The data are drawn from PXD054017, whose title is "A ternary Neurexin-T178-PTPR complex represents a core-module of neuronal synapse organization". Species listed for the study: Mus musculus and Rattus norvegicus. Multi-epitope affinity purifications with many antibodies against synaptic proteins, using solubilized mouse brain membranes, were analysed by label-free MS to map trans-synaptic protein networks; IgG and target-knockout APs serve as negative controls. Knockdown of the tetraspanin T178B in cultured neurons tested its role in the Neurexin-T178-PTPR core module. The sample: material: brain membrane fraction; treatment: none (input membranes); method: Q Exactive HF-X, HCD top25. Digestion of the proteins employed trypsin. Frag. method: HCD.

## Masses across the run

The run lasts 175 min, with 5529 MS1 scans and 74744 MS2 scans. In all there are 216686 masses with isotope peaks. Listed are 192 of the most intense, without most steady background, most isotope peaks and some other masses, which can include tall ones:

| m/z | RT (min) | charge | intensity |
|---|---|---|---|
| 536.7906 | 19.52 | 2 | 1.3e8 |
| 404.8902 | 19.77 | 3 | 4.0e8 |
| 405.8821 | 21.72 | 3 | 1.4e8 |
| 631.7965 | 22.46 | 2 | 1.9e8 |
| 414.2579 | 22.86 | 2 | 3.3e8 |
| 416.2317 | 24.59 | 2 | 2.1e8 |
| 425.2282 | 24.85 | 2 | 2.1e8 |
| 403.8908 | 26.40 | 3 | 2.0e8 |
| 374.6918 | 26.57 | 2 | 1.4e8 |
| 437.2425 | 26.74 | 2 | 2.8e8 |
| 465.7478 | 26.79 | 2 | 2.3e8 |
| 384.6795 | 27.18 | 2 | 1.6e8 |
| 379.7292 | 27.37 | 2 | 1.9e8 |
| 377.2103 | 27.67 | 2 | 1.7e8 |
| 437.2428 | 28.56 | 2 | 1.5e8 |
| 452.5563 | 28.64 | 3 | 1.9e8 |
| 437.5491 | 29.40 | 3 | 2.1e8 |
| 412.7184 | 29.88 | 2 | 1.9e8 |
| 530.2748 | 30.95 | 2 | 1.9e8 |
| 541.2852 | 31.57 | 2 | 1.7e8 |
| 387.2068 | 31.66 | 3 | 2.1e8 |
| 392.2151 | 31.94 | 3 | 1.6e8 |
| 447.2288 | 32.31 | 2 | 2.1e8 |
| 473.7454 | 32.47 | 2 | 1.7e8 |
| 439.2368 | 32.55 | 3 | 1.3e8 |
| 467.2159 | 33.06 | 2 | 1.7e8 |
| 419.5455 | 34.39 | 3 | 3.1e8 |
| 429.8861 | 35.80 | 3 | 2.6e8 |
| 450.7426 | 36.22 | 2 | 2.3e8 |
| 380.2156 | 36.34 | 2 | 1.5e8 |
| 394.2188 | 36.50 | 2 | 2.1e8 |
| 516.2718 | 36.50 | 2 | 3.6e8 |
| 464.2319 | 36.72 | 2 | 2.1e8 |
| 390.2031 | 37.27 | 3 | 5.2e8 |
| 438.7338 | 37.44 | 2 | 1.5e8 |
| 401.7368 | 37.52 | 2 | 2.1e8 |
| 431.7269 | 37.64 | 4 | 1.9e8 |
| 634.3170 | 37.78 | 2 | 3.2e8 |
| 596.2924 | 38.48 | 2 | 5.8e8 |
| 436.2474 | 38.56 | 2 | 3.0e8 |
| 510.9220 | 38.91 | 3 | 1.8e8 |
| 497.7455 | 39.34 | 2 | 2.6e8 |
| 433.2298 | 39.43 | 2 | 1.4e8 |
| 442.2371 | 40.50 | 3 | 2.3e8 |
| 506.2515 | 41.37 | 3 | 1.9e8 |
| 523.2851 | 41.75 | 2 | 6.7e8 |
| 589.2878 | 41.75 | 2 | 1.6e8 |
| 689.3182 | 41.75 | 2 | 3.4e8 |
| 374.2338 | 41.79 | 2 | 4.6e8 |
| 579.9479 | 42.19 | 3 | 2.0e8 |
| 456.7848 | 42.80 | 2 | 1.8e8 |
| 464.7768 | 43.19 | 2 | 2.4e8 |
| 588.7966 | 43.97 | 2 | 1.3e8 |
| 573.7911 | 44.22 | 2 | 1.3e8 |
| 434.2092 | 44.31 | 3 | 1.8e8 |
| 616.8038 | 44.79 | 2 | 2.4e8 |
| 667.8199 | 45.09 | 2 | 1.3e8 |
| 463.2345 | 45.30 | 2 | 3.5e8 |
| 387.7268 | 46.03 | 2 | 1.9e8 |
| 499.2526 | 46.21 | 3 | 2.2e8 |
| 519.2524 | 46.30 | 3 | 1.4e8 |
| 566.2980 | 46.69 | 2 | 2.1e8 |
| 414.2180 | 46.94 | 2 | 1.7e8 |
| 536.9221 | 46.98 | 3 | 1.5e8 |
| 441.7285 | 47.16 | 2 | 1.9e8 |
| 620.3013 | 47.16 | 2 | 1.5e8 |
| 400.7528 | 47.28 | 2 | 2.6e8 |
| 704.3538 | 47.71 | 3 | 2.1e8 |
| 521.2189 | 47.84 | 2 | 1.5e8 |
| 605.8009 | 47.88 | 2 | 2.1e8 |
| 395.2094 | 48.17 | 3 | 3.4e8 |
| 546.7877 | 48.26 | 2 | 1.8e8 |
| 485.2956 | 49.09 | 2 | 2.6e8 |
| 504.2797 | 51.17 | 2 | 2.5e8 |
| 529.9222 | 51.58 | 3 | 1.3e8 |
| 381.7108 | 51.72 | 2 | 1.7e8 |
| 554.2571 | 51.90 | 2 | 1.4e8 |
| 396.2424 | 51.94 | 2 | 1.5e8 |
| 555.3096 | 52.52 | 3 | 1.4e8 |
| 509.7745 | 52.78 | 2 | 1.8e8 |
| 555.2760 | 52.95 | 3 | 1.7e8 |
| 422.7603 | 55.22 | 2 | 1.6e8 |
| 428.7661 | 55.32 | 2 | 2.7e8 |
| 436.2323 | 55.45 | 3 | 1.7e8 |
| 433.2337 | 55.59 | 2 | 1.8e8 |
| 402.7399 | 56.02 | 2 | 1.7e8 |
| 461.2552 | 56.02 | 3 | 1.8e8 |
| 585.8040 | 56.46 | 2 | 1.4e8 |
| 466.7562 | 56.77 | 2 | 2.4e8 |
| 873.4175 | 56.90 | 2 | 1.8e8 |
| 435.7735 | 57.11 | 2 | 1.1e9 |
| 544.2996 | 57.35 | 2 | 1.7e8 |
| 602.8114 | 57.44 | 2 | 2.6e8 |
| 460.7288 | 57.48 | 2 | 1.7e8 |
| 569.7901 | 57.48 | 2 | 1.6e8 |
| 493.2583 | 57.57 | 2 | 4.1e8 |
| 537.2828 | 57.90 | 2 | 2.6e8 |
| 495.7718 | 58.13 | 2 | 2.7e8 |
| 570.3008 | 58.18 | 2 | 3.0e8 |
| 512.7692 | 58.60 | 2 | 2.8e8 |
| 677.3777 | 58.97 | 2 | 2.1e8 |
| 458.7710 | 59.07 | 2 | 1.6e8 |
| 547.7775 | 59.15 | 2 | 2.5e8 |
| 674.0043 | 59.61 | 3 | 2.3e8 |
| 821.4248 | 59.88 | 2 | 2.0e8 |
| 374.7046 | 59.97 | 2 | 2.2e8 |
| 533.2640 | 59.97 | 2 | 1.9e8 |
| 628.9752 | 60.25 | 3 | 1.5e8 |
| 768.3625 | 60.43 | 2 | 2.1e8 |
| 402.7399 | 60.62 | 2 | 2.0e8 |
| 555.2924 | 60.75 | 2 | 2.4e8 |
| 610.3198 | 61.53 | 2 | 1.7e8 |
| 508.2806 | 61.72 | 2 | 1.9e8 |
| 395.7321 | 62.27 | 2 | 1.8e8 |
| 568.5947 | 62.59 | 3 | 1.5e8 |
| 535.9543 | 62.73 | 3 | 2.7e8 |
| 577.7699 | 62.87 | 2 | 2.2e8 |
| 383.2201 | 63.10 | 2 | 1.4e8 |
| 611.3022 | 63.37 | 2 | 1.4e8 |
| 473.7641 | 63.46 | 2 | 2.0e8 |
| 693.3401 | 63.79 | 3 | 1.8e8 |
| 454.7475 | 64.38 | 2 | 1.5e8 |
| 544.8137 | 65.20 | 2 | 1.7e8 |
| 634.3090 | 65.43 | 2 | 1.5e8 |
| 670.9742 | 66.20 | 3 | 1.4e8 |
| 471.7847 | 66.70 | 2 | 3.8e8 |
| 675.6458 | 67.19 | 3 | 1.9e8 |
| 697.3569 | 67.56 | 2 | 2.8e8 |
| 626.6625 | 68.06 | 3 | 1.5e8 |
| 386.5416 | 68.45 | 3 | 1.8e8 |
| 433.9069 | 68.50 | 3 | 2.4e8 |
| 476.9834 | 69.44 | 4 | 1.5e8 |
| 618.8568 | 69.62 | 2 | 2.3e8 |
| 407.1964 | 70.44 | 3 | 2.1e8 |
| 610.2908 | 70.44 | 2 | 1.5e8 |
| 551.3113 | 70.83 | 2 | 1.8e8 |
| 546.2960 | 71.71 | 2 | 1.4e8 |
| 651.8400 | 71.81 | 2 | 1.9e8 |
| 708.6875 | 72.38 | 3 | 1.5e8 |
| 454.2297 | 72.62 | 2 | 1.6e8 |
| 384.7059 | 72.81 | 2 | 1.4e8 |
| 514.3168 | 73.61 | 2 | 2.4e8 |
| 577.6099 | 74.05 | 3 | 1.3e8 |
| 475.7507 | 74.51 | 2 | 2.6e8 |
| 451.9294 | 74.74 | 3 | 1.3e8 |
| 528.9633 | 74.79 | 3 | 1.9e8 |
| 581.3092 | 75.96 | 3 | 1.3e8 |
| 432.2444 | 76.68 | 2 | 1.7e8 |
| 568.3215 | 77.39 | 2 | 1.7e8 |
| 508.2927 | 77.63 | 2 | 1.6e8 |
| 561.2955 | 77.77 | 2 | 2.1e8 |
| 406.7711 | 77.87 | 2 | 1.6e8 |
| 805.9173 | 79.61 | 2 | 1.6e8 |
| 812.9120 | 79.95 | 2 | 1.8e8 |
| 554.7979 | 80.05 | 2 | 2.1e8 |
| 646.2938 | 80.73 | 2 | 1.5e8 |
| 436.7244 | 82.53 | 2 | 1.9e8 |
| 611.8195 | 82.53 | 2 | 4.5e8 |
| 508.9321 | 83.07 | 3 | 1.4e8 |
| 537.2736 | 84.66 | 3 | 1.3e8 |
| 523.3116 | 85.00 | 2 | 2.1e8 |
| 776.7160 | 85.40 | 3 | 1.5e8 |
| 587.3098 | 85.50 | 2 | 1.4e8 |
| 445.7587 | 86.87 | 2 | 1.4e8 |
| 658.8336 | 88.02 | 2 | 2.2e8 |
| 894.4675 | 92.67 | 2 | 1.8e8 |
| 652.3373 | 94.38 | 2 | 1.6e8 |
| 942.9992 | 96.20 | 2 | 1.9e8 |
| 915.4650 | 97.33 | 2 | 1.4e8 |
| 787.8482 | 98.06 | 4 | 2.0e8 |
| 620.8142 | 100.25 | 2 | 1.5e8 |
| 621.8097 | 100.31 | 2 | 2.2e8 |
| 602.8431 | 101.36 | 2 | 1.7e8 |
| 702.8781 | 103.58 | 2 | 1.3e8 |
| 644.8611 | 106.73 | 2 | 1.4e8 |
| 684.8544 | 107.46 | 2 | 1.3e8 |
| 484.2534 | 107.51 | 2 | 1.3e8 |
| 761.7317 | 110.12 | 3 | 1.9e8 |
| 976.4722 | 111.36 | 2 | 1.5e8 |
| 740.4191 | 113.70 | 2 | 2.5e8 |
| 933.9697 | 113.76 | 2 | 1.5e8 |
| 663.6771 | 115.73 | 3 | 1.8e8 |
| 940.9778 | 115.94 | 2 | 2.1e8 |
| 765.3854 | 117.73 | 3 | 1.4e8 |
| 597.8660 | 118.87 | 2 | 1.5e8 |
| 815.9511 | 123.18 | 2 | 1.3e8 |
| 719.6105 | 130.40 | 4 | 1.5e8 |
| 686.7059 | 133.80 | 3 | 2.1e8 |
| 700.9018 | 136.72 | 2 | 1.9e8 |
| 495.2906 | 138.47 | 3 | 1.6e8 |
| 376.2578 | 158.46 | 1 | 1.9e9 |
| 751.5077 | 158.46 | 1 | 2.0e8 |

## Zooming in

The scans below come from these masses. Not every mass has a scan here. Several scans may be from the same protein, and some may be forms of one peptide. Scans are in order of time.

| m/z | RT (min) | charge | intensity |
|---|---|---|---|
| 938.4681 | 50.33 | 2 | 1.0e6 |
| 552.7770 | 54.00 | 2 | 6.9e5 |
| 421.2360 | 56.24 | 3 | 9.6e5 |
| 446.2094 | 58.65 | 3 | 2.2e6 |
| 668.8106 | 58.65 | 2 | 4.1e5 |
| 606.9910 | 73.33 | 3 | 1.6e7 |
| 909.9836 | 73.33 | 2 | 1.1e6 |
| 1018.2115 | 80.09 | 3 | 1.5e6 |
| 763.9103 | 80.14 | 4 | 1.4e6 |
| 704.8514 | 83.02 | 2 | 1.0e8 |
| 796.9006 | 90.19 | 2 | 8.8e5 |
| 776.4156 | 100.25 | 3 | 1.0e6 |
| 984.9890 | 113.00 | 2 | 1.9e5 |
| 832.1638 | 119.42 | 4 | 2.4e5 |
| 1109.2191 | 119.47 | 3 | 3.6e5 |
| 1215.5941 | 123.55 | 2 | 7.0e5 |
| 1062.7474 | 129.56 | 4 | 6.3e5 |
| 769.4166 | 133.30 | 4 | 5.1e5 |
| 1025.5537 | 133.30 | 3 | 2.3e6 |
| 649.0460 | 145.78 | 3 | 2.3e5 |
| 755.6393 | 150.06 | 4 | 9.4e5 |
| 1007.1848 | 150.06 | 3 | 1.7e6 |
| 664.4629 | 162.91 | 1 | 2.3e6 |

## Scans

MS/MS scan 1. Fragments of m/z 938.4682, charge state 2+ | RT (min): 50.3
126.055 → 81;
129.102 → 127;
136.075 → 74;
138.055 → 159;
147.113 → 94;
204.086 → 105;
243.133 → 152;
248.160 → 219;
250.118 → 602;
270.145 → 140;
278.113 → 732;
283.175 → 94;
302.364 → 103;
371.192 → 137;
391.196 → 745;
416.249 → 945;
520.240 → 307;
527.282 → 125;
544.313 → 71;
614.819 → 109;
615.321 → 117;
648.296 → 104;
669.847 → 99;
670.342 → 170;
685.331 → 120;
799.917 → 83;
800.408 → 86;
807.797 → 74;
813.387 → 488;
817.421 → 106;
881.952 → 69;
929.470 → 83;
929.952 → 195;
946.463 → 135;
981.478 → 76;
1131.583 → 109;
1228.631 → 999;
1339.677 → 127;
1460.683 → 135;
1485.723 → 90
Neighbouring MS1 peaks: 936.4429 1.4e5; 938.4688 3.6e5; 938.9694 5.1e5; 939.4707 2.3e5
Peak identities: [(129.102, "y1-H2O"), (136.075, "imm. Y"), (147.113, "y1"), (243.133, "int LE"), (248.160, "y2"), (250.118, "a2"), (270.145, "int PAT"), (278.113, "b2"), (283.175, "int PGK"), (371.192, "int LEQ"), (391.196, "b3"), (416.249, "y4"), (520.240, "b4"), (527.282, "y5-NH3"), (544.313, "y5"), (614.819, "y11++"), (615.321, "y11++ isotope"), (648.296, "b5"), (669.847, "y12-H2O++"), (670.342, "y12-NH3++"), (685.331, "int PGKEC(+71.04)V"), (799.917, "y14++"), (800.408, "y14++ isotope"), (817.421, "y7"), (929.952, "p-NH3++"), (946.463, "y8"), (1131.583, "y10"), (1228.631, "y11"), (1460.683, "b12"), (1485.723, "y13")]
Best hit: NYLEQPGKEC(+71.04)VQPATK
Certainty: 0.75
Competing matches: another sequence or form (0.25)

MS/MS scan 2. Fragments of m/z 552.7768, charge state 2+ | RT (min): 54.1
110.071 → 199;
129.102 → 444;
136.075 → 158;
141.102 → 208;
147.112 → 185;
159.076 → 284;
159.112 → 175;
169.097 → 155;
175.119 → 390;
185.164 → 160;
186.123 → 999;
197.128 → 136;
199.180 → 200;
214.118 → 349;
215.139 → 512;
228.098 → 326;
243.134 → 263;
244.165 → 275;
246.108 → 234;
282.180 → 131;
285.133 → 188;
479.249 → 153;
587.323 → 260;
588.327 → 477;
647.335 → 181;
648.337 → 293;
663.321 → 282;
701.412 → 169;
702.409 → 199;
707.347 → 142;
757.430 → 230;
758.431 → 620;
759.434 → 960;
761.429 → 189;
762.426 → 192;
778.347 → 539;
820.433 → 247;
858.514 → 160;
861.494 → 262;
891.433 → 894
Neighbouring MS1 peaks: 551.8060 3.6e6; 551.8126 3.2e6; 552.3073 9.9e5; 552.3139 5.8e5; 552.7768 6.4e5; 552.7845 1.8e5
Peak identities: nothing assigned
Best hit: unassigned

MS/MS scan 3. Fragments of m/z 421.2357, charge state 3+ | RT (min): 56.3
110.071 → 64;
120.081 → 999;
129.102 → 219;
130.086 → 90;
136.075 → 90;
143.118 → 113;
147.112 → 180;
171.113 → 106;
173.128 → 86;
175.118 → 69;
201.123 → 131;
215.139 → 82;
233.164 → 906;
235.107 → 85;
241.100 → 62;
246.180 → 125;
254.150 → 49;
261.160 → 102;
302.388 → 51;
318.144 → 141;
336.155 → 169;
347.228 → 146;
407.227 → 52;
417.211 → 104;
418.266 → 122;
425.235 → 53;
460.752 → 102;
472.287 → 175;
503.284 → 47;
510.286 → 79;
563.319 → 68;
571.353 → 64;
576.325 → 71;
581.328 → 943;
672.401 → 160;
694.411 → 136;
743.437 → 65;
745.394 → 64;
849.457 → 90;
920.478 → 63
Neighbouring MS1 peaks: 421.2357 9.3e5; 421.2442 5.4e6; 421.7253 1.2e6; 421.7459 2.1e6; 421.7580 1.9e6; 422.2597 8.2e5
Peak identities: [(175.118, "y1"), (215.139, "a2"), (425.235, "y7++"), (460.752, "y8++"), (510.286, "y9++"), (576.325, "y4"), (745.394, "y6-NH3"), (849.457, "y7")]
Best hit: IEVASSVKLC(+57.02)R
Certainty: 0.90
Competing matches: none
Apparently also in the isolation window: VATVSLPR, charge 2, m/z 421.76; its peaks: b2 171.113, y4 472.287, y5 571.353, y6 672.401, y7 743.437

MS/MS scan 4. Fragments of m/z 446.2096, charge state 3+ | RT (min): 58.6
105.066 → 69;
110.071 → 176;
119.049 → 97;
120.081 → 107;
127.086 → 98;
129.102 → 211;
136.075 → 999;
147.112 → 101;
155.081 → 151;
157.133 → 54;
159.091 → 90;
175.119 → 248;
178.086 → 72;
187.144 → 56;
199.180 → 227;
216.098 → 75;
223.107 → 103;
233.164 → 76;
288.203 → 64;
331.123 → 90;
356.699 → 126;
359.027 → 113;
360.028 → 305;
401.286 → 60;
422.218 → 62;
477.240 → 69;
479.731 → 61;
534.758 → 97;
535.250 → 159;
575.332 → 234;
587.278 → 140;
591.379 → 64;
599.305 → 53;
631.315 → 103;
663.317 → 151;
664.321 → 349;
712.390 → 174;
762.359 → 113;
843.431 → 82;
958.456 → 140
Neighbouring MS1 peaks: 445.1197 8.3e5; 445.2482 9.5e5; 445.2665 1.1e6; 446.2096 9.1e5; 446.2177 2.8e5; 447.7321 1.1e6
Peak identities: [(110.071, "imm. H"), (136.075, "imm. Y"), (175.119, "y1"), (216.098, "int SQ"), (223.107, "a2"), (288.203, "y2"), (331.123, "int SQD"), (356.699, "y5++"), (401.286, "y3"), (422.218, "y6++"), (479.731, "y7++"), (534.758, "y8-H2O++"), (535.250, "y8-NH3++"), (575.332, "y4"), (587.278, "y9++"), (712.390, "y5"), (843.431, "y6"), (958.456, "y7")]
Best hit: YSQDMHC(+71.04)LIR
Certainty: 0.90
Competing matches: none

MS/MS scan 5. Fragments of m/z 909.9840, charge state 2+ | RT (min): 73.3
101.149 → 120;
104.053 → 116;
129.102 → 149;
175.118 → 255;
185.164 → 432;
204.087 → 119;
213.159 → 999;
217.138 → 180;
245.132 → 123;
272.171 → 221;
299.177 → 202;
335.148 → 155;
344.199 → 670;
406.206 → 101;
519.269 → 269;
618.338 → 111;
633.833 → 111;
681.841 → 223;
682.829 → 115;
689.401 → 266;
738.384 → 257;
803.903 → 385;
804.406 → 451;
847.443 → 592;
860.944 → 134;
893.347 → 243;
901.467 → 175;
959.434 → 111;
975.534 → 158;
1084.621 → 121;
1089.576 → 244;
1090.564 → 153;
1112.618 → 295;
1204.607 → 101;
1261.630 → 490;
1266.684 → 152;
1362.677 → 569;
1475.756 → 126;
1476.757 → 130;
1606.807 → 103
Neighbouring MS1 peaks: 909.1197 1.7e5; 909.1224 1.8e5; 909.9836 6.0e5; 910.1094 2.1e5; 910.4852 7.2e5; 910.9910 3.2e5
Peak identities: [(104.053, "imm. M"), (175.118, "y1"), (185.164, "a2"), (213.159, "b2"), (217.138, "int IM-CO"), (245.132, "int IM"), (335.148, "y2"), (344.199, "b3"), (519.269, "y4"), (618.338, "y5"), (681.841, "y13++"), (738.384, "y14++"), (803.903, "y15++"), (804.406, "y15++ isotope"), (847.443, "y8"), (901.467, "p-NH3++"), (975.534, "y9"), (1089.576, "y10"), (1090.564, "y10 isotope"), (1204.607, "y11"), (1261.630, "y12"), (1362.677, "y13"), (1475.756, "y14"), (1476.757, "y14 isotope"), (1606.807, "y15")]
Best hit: VIMITGDNKGTAVAIC(+57.02)R
Certainty: 0.99
Competing matches: none

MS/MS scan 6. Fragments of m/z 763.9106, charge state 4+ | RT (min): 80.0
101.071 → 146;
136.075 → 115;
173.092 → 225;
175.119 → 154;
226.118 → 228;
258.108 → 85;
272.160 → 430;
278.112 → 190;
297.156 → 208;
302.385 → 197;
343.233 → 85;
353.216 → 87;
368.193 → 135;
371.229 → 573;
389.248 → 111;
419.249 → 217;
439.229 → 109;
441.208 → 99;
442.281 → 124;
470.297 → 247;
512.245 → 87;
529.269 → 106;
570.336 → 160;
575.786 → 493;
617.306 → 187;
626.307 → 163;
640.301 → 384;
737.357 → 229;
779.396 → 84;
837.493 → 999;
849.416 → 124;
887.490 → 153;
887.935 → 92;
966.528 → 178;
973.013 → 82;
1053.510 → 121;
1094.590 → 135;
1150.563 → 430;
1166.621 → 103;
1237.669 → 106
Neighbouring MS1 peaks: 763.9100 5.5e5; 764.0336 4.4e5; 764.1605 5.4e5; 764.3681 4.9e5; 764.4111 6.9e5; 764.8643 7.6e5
Peak identities: [(101.071, "imm. Q"), (173.092, "b2"), (175.119, "y1"), (226.118, "int PQ"), (258.108, "int QE"), (272.160, "b3"), (297.156, "int AQP"), (343.233, "a4"), (353.216, "b4-H2O"), (368.193, "int AQPA"), (371.229, "b4"), (419.249, "y8++"), (439.229, "int PQAAA"), (441.208, "int PQSQ"), (442.281, "y4"), (470.297, "b5"), (512.245, "int PQSQA"), (570.336, "y5"), (640.301, "int PQSQAQ"), (837.493, "y8"), (966.528, "y9"), (1094.590, "y10")]
Best hit: TAVVVPQSQAQPATAPQAAAAQEPGIQAPVR
Certainty: 0.90
Competing matches: none

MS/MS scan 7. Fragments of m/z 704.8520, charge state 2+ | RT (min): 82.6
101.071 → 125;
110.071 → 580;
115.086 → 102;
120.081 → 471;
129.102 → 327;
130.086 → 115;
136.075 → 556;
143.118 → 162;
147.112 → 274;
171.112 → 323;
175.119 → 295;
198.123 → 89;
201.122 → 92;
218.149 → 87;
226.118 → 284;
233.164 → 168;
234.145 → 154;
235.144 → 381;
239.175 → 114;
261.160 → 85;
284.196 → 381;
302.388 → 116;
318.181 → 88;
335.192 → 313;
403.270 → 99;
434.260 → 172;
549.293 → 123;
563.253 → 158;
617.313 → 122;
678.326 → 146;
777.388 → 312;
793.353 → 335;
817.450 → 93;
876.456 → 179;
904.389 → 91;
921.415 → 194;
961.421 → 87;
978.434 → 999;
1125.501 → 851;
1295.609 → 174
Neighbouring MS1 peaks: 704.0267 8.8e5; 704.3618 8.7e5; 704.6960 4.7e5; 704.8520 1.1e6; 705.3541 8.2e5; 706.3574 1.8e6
Peak identities: [(101.071, "imm. Q"), (120.081, "imm. F"), (129.102, "y1-H2O"), (130.086, "y1-NH3"), (143.118, "a2"), (147.112, "y1"), (171.112, "b2"), (201.122, "int VT"), (233.164, "int IF-CO"), (234.145, "y2"), (261.160, "int IF"), (284.196, "b3"), (318.181, "int GIF"), (335.192, "y3"), (434.260, "y4"), (563.253, "y10++"), (678.326, "y6"), (793.353, "y7"), (904.389, "y8-NH3"), (921.415, "y8"), (978.434, "y9"), (1125.501, "y10"), (1295.609, "y12")]
Best hit: IGIFGQDEDVTSK
Certainty: 0.99
Competing matches: none

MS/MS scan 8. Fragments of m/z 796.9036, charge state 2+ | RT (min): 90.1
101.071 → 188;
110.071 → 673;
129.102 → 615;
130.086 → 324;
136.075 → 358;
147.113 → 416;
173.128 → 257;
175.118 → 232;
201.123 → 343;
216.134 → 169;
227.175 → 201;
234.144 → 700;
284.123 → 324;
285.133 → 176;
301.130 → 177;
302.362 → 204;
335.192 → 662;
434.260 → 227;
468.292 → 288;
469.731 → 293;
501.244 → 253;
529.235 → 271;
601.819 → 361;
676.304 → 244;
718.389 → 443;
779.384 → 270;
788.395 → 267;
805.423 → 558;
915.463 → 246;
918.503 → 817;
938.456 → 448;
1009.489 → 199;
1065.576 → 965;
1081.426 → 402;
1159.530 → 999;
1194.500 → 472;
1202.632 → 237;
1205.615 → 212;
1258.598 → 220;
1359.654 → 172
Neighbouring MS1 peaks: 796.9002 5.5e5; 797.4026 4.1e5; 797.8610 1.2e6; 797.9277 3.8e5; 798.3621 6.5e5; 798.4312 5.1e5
Peak identities: nothing assigned
Best hit: no confident match

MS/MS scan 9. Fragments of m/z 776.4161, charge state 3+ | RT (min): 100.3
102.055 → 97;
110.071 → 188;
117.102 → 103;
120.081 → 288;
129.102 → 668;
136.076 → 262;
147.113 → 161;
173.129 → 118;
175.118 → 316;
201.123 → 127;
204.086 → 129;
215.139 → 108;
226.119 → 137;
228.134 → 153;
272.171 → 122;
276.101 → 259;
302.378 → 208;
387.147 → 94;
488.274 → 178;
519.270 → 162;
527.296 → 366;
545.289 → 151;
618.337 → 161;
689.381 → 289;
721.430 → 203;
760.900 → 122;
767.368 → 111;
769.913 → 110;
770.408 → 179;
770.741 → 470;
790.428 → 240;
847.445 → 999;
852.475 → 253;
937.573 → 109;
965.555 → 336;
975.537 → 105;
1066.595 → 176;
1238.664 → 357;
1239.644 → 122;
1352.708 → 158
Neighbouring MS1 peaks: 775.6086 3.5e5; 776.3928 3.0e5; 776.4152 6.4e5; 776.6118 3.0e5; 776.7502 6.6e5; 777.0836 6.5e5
Relative to scan 5, the neutral mass is about 508.27 Da heavier. The peaks in common include scan 5's y1, y4, y5, y8 and y9. Moved by the same mass: scan 5's b2 to 721.430 (b7 here), b3 to 852.475 (b8 here).
Peak identities: [(175.118, "y1"), (215.139, "int IT"), (488.274, "y9++"), (519.270, "y4"), (545.289, "y10++"), (618.337, "y5"), (689.381, "y6"), (721.430, "b7"), (760.900, "b15-NH3++"), (770.408, "p-H2O+++"), (770.741, "p-NH3+++"), (790.428, "y7"), (847.445, "y8"), (852.475, "b8"), (937.573, "a9"), (965.555, "b9"), (975.537, "y9"), (1066.595, "b10"), (1238.664, "b12"), (1352.708, "b13")]
Best hit: (-17.03)-QAGIRVIMITGDNKGTAVAIC(+57.02)R
Certainty: 0.99
Competing matches: none

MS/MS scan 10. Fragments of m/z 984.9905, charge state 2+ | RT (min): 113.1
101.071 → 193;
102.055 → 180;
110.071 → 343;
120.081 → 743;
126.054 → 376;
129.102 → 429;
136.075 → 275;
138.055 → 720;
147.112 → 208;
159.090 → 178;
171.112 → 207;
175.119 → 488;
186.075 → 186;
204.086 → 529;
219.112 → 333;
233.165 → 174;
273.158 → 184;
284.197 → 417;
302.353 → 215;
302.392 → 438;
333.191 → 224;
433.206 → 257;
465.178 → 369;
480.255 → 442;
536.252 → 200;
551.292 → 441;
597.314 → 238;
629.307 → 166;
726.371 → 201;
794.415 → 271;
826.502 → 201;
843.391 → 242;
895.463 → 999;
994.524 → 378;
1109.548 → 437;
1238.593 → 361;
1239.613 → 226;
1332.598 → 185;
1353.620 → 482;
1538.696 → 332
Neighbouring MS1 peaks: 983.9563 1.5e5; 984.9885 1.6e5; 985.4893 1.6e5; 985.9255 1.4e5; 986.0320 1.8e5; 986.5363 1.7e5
Relative to scan 7, this peptide measures about 560.28 Da heavier. Shared peaks include scan 7's b2 and b3. Moved by the same mass: that scan's y2 to 794.415 (y7 here), y3 to 895.463 (y8 here), y4 to 994.524 (y9 here), y6 to 1238.593 (y11 here), y7 to 1353.620 (y12 here).
Peak identities: [(101.071, "imm. Q"), (102.055, "imm. E"), (120.081, "imm. F"), (171.112, "b2"), (175.119, "y1"), (219.112, "int AF"), (284.197, "b3"), (333.191, "y3"), (480.255, "y4"), (551.292, "y5"), (794.415, "y7"), (843.391, "y15++"), (895.463, "y8"), (994.524, "y9"), (1109.548, "y10"), (1238.593, "y11"), (1239.613, "y11 isotope"), (1353.620, "y12"), (1538.696, "y14")]
Best hit: IGIFGQDEDVTS(+27.99)KAFTGR
Certainty: 0.50
Competing matches: IGIFGQDEDVTSK(+27.99)AFTGR (0.40)
The fragments leave the site open.

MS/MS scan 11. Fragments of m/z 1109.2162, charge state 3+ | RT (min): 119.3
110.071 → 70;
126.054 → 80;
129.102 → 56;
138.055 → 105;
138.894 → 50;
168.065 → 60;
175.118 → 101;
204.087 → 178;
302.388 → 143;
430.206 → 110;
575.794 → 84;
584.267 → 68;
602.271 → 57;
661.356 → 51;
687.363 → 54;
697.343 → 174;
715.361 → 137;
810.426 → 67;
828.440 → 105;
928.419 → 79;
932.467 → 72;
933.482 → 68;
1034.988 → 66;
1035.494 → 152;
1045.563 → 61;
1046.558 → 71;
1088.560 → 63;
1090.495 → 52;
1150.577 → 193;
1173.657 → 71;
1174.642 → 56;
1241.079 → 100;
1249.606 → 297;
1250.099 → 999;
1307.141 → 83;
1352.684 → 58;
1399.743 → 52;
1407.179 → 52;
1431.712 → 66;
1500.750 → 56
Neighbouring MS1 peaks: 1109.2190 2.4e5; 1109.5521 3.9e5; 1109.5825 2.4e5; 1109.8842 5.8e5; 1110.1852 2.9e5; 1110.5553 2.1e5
Peak identities: [(175.118, "y1"), (430.206, "int PGFQ"), (575.794, "y11++"), (584.267, "b7-H2O"), (602.271, "b7"), (661.356, "y6"), (687.363, "a8"), (697.343, "b8-H2O"), (715.361, "b8"), (810.426, "b9-H2O"), (828.440, "b9"), (1034.988, "y20++"), (1035.494, "y10-H2O"), (1090.495, "y21-NH3++"), (1150.577, "y11"), (1241.079, "y24-NH3++"), (1249.606, "y24++"), (1352.684, "y13")]
Best hit: LGGSAESLIPGFQPTQGDAFTTPSFSAGTAEKR
Certainty: 0.90
Competing matches: none

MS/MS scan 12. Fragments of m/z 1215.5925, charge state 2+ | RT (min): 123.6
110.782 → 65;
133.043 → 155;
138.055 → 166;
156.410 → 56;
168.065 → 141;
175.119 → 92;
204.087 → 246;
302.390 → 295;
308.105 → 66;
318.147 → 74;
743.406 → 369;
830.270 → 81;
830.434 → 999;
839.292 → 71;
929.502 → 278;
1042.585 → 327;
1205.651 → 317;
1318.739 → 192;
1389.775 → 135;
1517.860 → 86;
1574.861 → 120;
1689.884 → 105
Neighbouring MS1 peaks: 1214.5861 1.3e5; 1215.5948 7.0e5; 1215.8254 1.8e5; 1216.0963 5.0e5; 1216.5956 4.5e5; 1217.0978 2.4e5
Peak identities: nothing assigned
Best hit: unidentified

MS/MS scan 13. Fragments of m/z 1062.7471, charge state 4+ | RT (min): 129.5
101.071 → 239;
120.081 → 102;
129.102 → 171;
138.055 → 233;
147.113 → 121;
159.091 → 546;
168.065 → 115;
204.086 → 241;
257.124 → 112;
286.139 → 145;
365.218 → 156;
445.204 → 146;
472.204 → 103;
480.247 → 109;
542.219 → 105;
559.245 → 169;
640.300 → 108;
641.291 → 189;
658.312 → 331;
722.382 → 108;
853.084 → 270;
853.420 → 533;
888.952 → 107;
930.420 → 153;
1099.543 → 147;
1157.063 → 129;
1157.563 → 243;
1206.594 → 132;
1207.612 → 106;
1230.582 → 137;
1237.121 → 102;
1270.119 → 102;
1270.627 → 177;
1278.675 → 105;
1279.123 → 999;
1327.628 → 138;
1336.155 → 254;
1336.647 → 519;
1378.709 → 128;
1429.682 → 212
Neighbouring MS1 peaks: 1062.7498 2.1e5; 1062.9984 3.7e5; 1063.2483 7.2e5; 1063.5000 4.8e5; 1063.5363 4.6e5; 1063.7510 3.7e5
Peak identities: [(101.071, "imm. Q"), (120.081, "imm. F"), (129.102, "y1-H2O"), (147.113, "y1"), (159.091, "imm. W"), (257.124, "int QQ"), (365.218, "y3"), (445.204, "b4"), (480.247, "y4"), (542.219, "b5-NH3"), (559.245, "b5"), (640.300, "b6-H2O"), (641.291, "b6-NH3"), (658.312, "b6"), (722.382, "y6"), (853.084, "y22+++"), (853.420, "y22+++ isotope"), (930.420, "b9"), (1099.543, "y19++"), (1157.063, "y20++"), (1157.563, "y20++ isotope"), (1230.582, "y21++"), (1270.119, "y22-H2O++"), (1270.627, "y22-NH3++"), (1279.123, "y22++"), (1327.628, "y23-NH3++"), (1336.155, "y23++"), (1336.647, "y23++ isotope"), (1378.709, "y12")]
Best hit: TSQQNVSNASEGSTWNPFDDDNFSKLTAEELLNKDFAK
Certainty: 0.90
Competing matches: none

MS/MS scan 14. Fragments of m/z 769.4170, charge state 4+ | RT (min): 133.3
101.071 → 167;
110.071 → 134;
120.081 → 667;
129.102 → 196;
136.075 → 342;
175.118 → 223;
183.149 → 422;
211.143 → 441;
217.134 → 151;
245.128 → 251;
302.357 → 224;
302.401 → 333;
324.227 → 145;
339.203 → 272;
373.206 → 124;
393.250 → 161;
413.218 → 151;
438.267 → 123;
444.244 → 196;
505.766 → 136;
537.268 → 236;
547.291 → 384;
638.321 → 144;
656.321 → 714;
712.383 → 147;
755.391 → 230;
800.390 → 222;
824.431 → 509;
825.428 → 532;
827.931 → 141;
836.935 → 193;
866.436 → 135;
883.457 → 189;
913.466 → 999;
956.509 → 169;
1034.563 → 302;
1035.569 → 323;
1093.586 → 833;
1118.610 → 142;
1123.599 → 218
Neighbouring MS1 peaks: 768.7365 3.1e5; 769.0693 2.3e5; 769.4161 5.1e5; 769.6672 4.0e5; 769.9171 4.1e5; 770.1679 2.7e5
Peak identities: [(101.071, "imm. Q"), (120.081, "imm. F"), (129.102, "y1-H2O"), (183.149, "int IP-CO"), (211.143, "int IP"), (217.134, "int PF-CO"), (245.128, "int PF"), (324.227, "int IPL"), (339.203, "int PLQ"), (373.206, "y3"), (438.267, "int PLQV"), (444.244, "y4"), (505.766, "b11++"), (547.291, "y10++"), (638.321, "b7-H2O"), (656.321, "b7"), (755.391, "y7"), (800.390, "b9"), (866.436, "y8-NH3"), (883.457, "y8"), (913.466, "b10"), (1093.586, "y10"), (1123.599, "b12")]
Best hit: KGGQAVDSGIPLLSVSDPFIPLQVPDAPEK
Certainty: 0.90
Competing matches: none

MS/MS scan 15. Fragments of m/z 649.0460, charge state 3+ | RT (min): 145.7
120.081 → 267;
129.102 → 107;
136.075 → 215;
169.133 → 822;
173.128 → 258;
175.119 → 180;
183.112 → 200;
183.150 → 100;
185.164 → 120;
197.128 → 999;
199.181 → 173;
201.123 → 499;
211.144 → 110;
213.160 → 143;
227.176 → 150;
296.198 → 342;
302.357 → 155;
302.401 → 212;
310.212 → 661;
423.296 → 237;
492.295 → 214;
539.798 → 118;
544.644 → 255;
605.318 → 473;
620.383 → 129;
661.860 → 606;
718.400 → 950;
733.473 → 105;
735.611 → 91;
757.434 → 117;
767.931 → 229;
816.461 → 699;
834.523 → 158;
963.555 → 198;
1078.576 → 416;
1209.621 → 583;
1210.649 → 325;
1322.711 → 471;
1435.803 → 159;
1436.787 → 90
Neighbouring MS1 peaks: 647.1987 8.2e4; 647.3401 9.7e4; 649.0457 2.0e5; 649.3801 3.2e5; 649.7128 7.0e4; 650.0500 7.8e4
Peak identities: [(120.081, "imm. F"), (169.133, "int PV-CO"), (173.128, "a2"), (175.119, "y1"), (183.112, "b2-H2O"), (183.150, "int LP-CO"), (185.164, "int VI-CO"), (197.128, "int PV"), (199.181, "int IL-CO"), (201.123, "b2"), (211.144, "int LP"), (213.160, "int VI"), (227.176, "int IL"), (296.198, "b3-H2O"), (310.212, "int LPV"), (423.296, "int LPVI"), (492.295, "y4"), (539.798, "y9++"), (544.644, "y14+++"), (605.318, "y10++"), (620.383, "y5"), (661.860, "y11++"), (718.400, "y12++"), (733.473, "y6"), (767.931, "y13++"), (816.461, "y14++"), (834.523, "y7"), (963.555, "y8"), (1078.576, "y9"), (1209.621, "y10"), (1322.711, "y11"), (1435.803, "y12"), (1436.787, "b13-NH3")]
Best hit: ISLPVILMDETLKFVAR
Certainty: 0.99
Competing matches: none

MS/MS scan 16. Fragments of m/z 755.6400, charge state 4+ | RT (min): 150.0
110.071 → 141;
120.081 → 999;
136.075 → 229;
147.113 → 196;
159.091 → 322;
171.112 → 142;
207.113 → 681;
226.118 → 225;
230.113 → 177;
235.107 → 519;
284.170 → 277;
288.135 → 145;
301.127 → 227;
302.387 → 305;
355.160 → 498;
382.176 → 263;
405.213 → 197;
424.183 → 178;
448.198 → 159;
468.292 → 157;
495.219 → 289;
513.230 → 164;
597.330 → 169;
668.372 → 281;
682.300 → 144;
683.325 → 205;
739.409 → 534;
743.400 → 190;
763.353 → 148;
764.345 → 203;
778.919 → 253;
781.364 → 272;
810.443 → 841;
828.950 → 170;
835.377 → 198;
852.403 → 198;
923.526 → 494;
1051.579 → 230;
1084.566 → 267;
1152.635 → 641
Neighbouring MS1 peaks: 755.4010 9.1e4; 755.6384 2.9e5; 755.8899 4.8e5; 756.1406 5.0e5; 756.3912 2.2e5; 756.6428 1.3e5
Peak identities: [(110.071, "imm. H"), (120.081, "imm. F"), (147.113, "y1"), (159.091, "imm. W"), (171.112, "int VA"), (207.113, "a2"), (226.118, "int APG"), (230.113, "int TQ"), (235.107, "b2"), (284.170, "y2"), (301.127, "int WN"), (355.160, "int PGAE"), (382.176, "b3"), (405.213, "int VASF"), (448.198, "int FWN"), (468.292, "y4"), (513.230, "int PGAESA"), (597.330, "y5"), (668.372, "y6"), (682.300, "b5"), (739.409, "y7"), (743.400, "y14++"), (763.353, "b6-H2O"), (764.345, "b6-NH3"), (778.919, "y15++"), (781.364, "b6"), (810.443, "y8"), (835.377, "b7-NH3"), (852.403, "b7"), (923.526, "y9"), (1051.579, "y10"), (1084.566, "y22++"), (1152.635, "y11")]
Best hit: SFFWNVAPGAESAVASFVTQLAAAEALHK
Certainty: 0.99
Competing matches: none

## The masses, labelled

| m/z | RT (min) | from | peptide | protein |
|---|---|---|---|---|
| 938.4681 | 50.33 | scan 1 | NYLEQPGKEC(+71.04)VQPATK (uncertain) | Atp2a2, if the peptide is right |
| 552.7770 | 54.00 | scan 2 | unassigned | - |
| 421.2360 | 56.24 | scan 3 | IEVASSVKLC(+57.02)R | Atp2a2 |
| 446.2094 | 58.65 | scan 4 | YSQDMHC(+71.04)LIR | Aak1 |
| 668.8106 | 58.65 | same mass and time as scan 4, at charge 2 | YSQDMHC(+71.04)LIR | Aak1 |
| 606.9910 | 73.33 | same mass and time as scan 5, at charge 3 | VIMITGDNKGTAVAIC(+57.02)R | Atp2a2 |
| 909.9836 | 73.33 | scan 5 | VIMITGDNKGTAVAIC(+57.02)R | Atp2a2 |
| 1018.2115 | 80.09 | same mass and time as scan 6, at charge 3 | TAVVVPQSQAQPATAPQAAAAQEPGIQAPVR | a variant or close relative of Aak1 |
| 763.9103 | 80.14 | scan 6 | TAVVVPQSQAQPATAPQAAAAQEPGIQAPVR | a variant or close relative of Aak1 |
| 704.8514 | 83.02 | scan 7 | IGIFGQDEDVTSK | Atp2a2 |
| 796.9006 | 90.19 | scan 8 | unassigned | - |
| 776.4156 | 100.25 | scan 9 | (-17.03)-QAGIRVIMITGDNKGTAVAIC(+57.02)R | Atp2a2 |
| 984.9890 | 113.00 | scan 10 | IGIFGQDEDVTS(+27.99)KAFTGR (site uncertain) | Atp2a2 |
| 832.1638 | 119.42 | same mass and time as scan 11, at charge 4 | LGGSAESLIPGFQPTQGDAFTTPSFSAGTAEKR | Aak1 |
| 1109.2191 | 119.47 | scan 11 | LGGSAESLIPGFQPTQGDAFTTPSFSAGTAEKR | Aak1 |
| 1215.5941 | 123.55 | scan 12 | unassigned | - |
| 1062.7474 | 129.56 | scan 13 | TSQQNVSNASEGSTWNPFDDDNFSKLTAEELLNKDFAK | Aak1 |
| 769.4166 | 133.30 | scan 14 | KGGQAVDSGIPLLSVSDPFIPLQVPDAPEK | Aak1 |
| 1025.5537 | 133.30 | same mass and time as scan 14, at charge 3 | KGGQAVDSGIPLLSVSDPFIPLQVPDAPEK | Aak1 |
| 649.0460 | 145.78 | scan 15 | ISLPVILMDETLKFVAR | Atp2a2 |
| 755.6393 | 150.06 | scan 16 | SFFWNVAPGAESAVASFVTQLAAAEALHK | Ncstn |
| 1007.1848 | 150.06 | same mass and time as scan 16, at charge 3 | SFFWNVAPGAESAVASFVTQLAAAEALHK | Ncstn |
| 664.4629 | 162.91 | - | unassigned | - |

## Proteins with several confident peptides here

- Scans 3, 5, 7, 9, 10 and 15: 6 peptides of Sarcoplasmic/endoplasmic reticulum calcium ATPase 2 (Atp2a2, O55143). These scans cover residues 604-636, 638-655 and 972-988 of its 1044 residues. Scan 1 may belong here too.
- Scans 4, 6, 11, 13 and 14: 5 peptides of AP2-associated protein kinase 1 (Aak1, Q3UHJ0) or of its close relatives.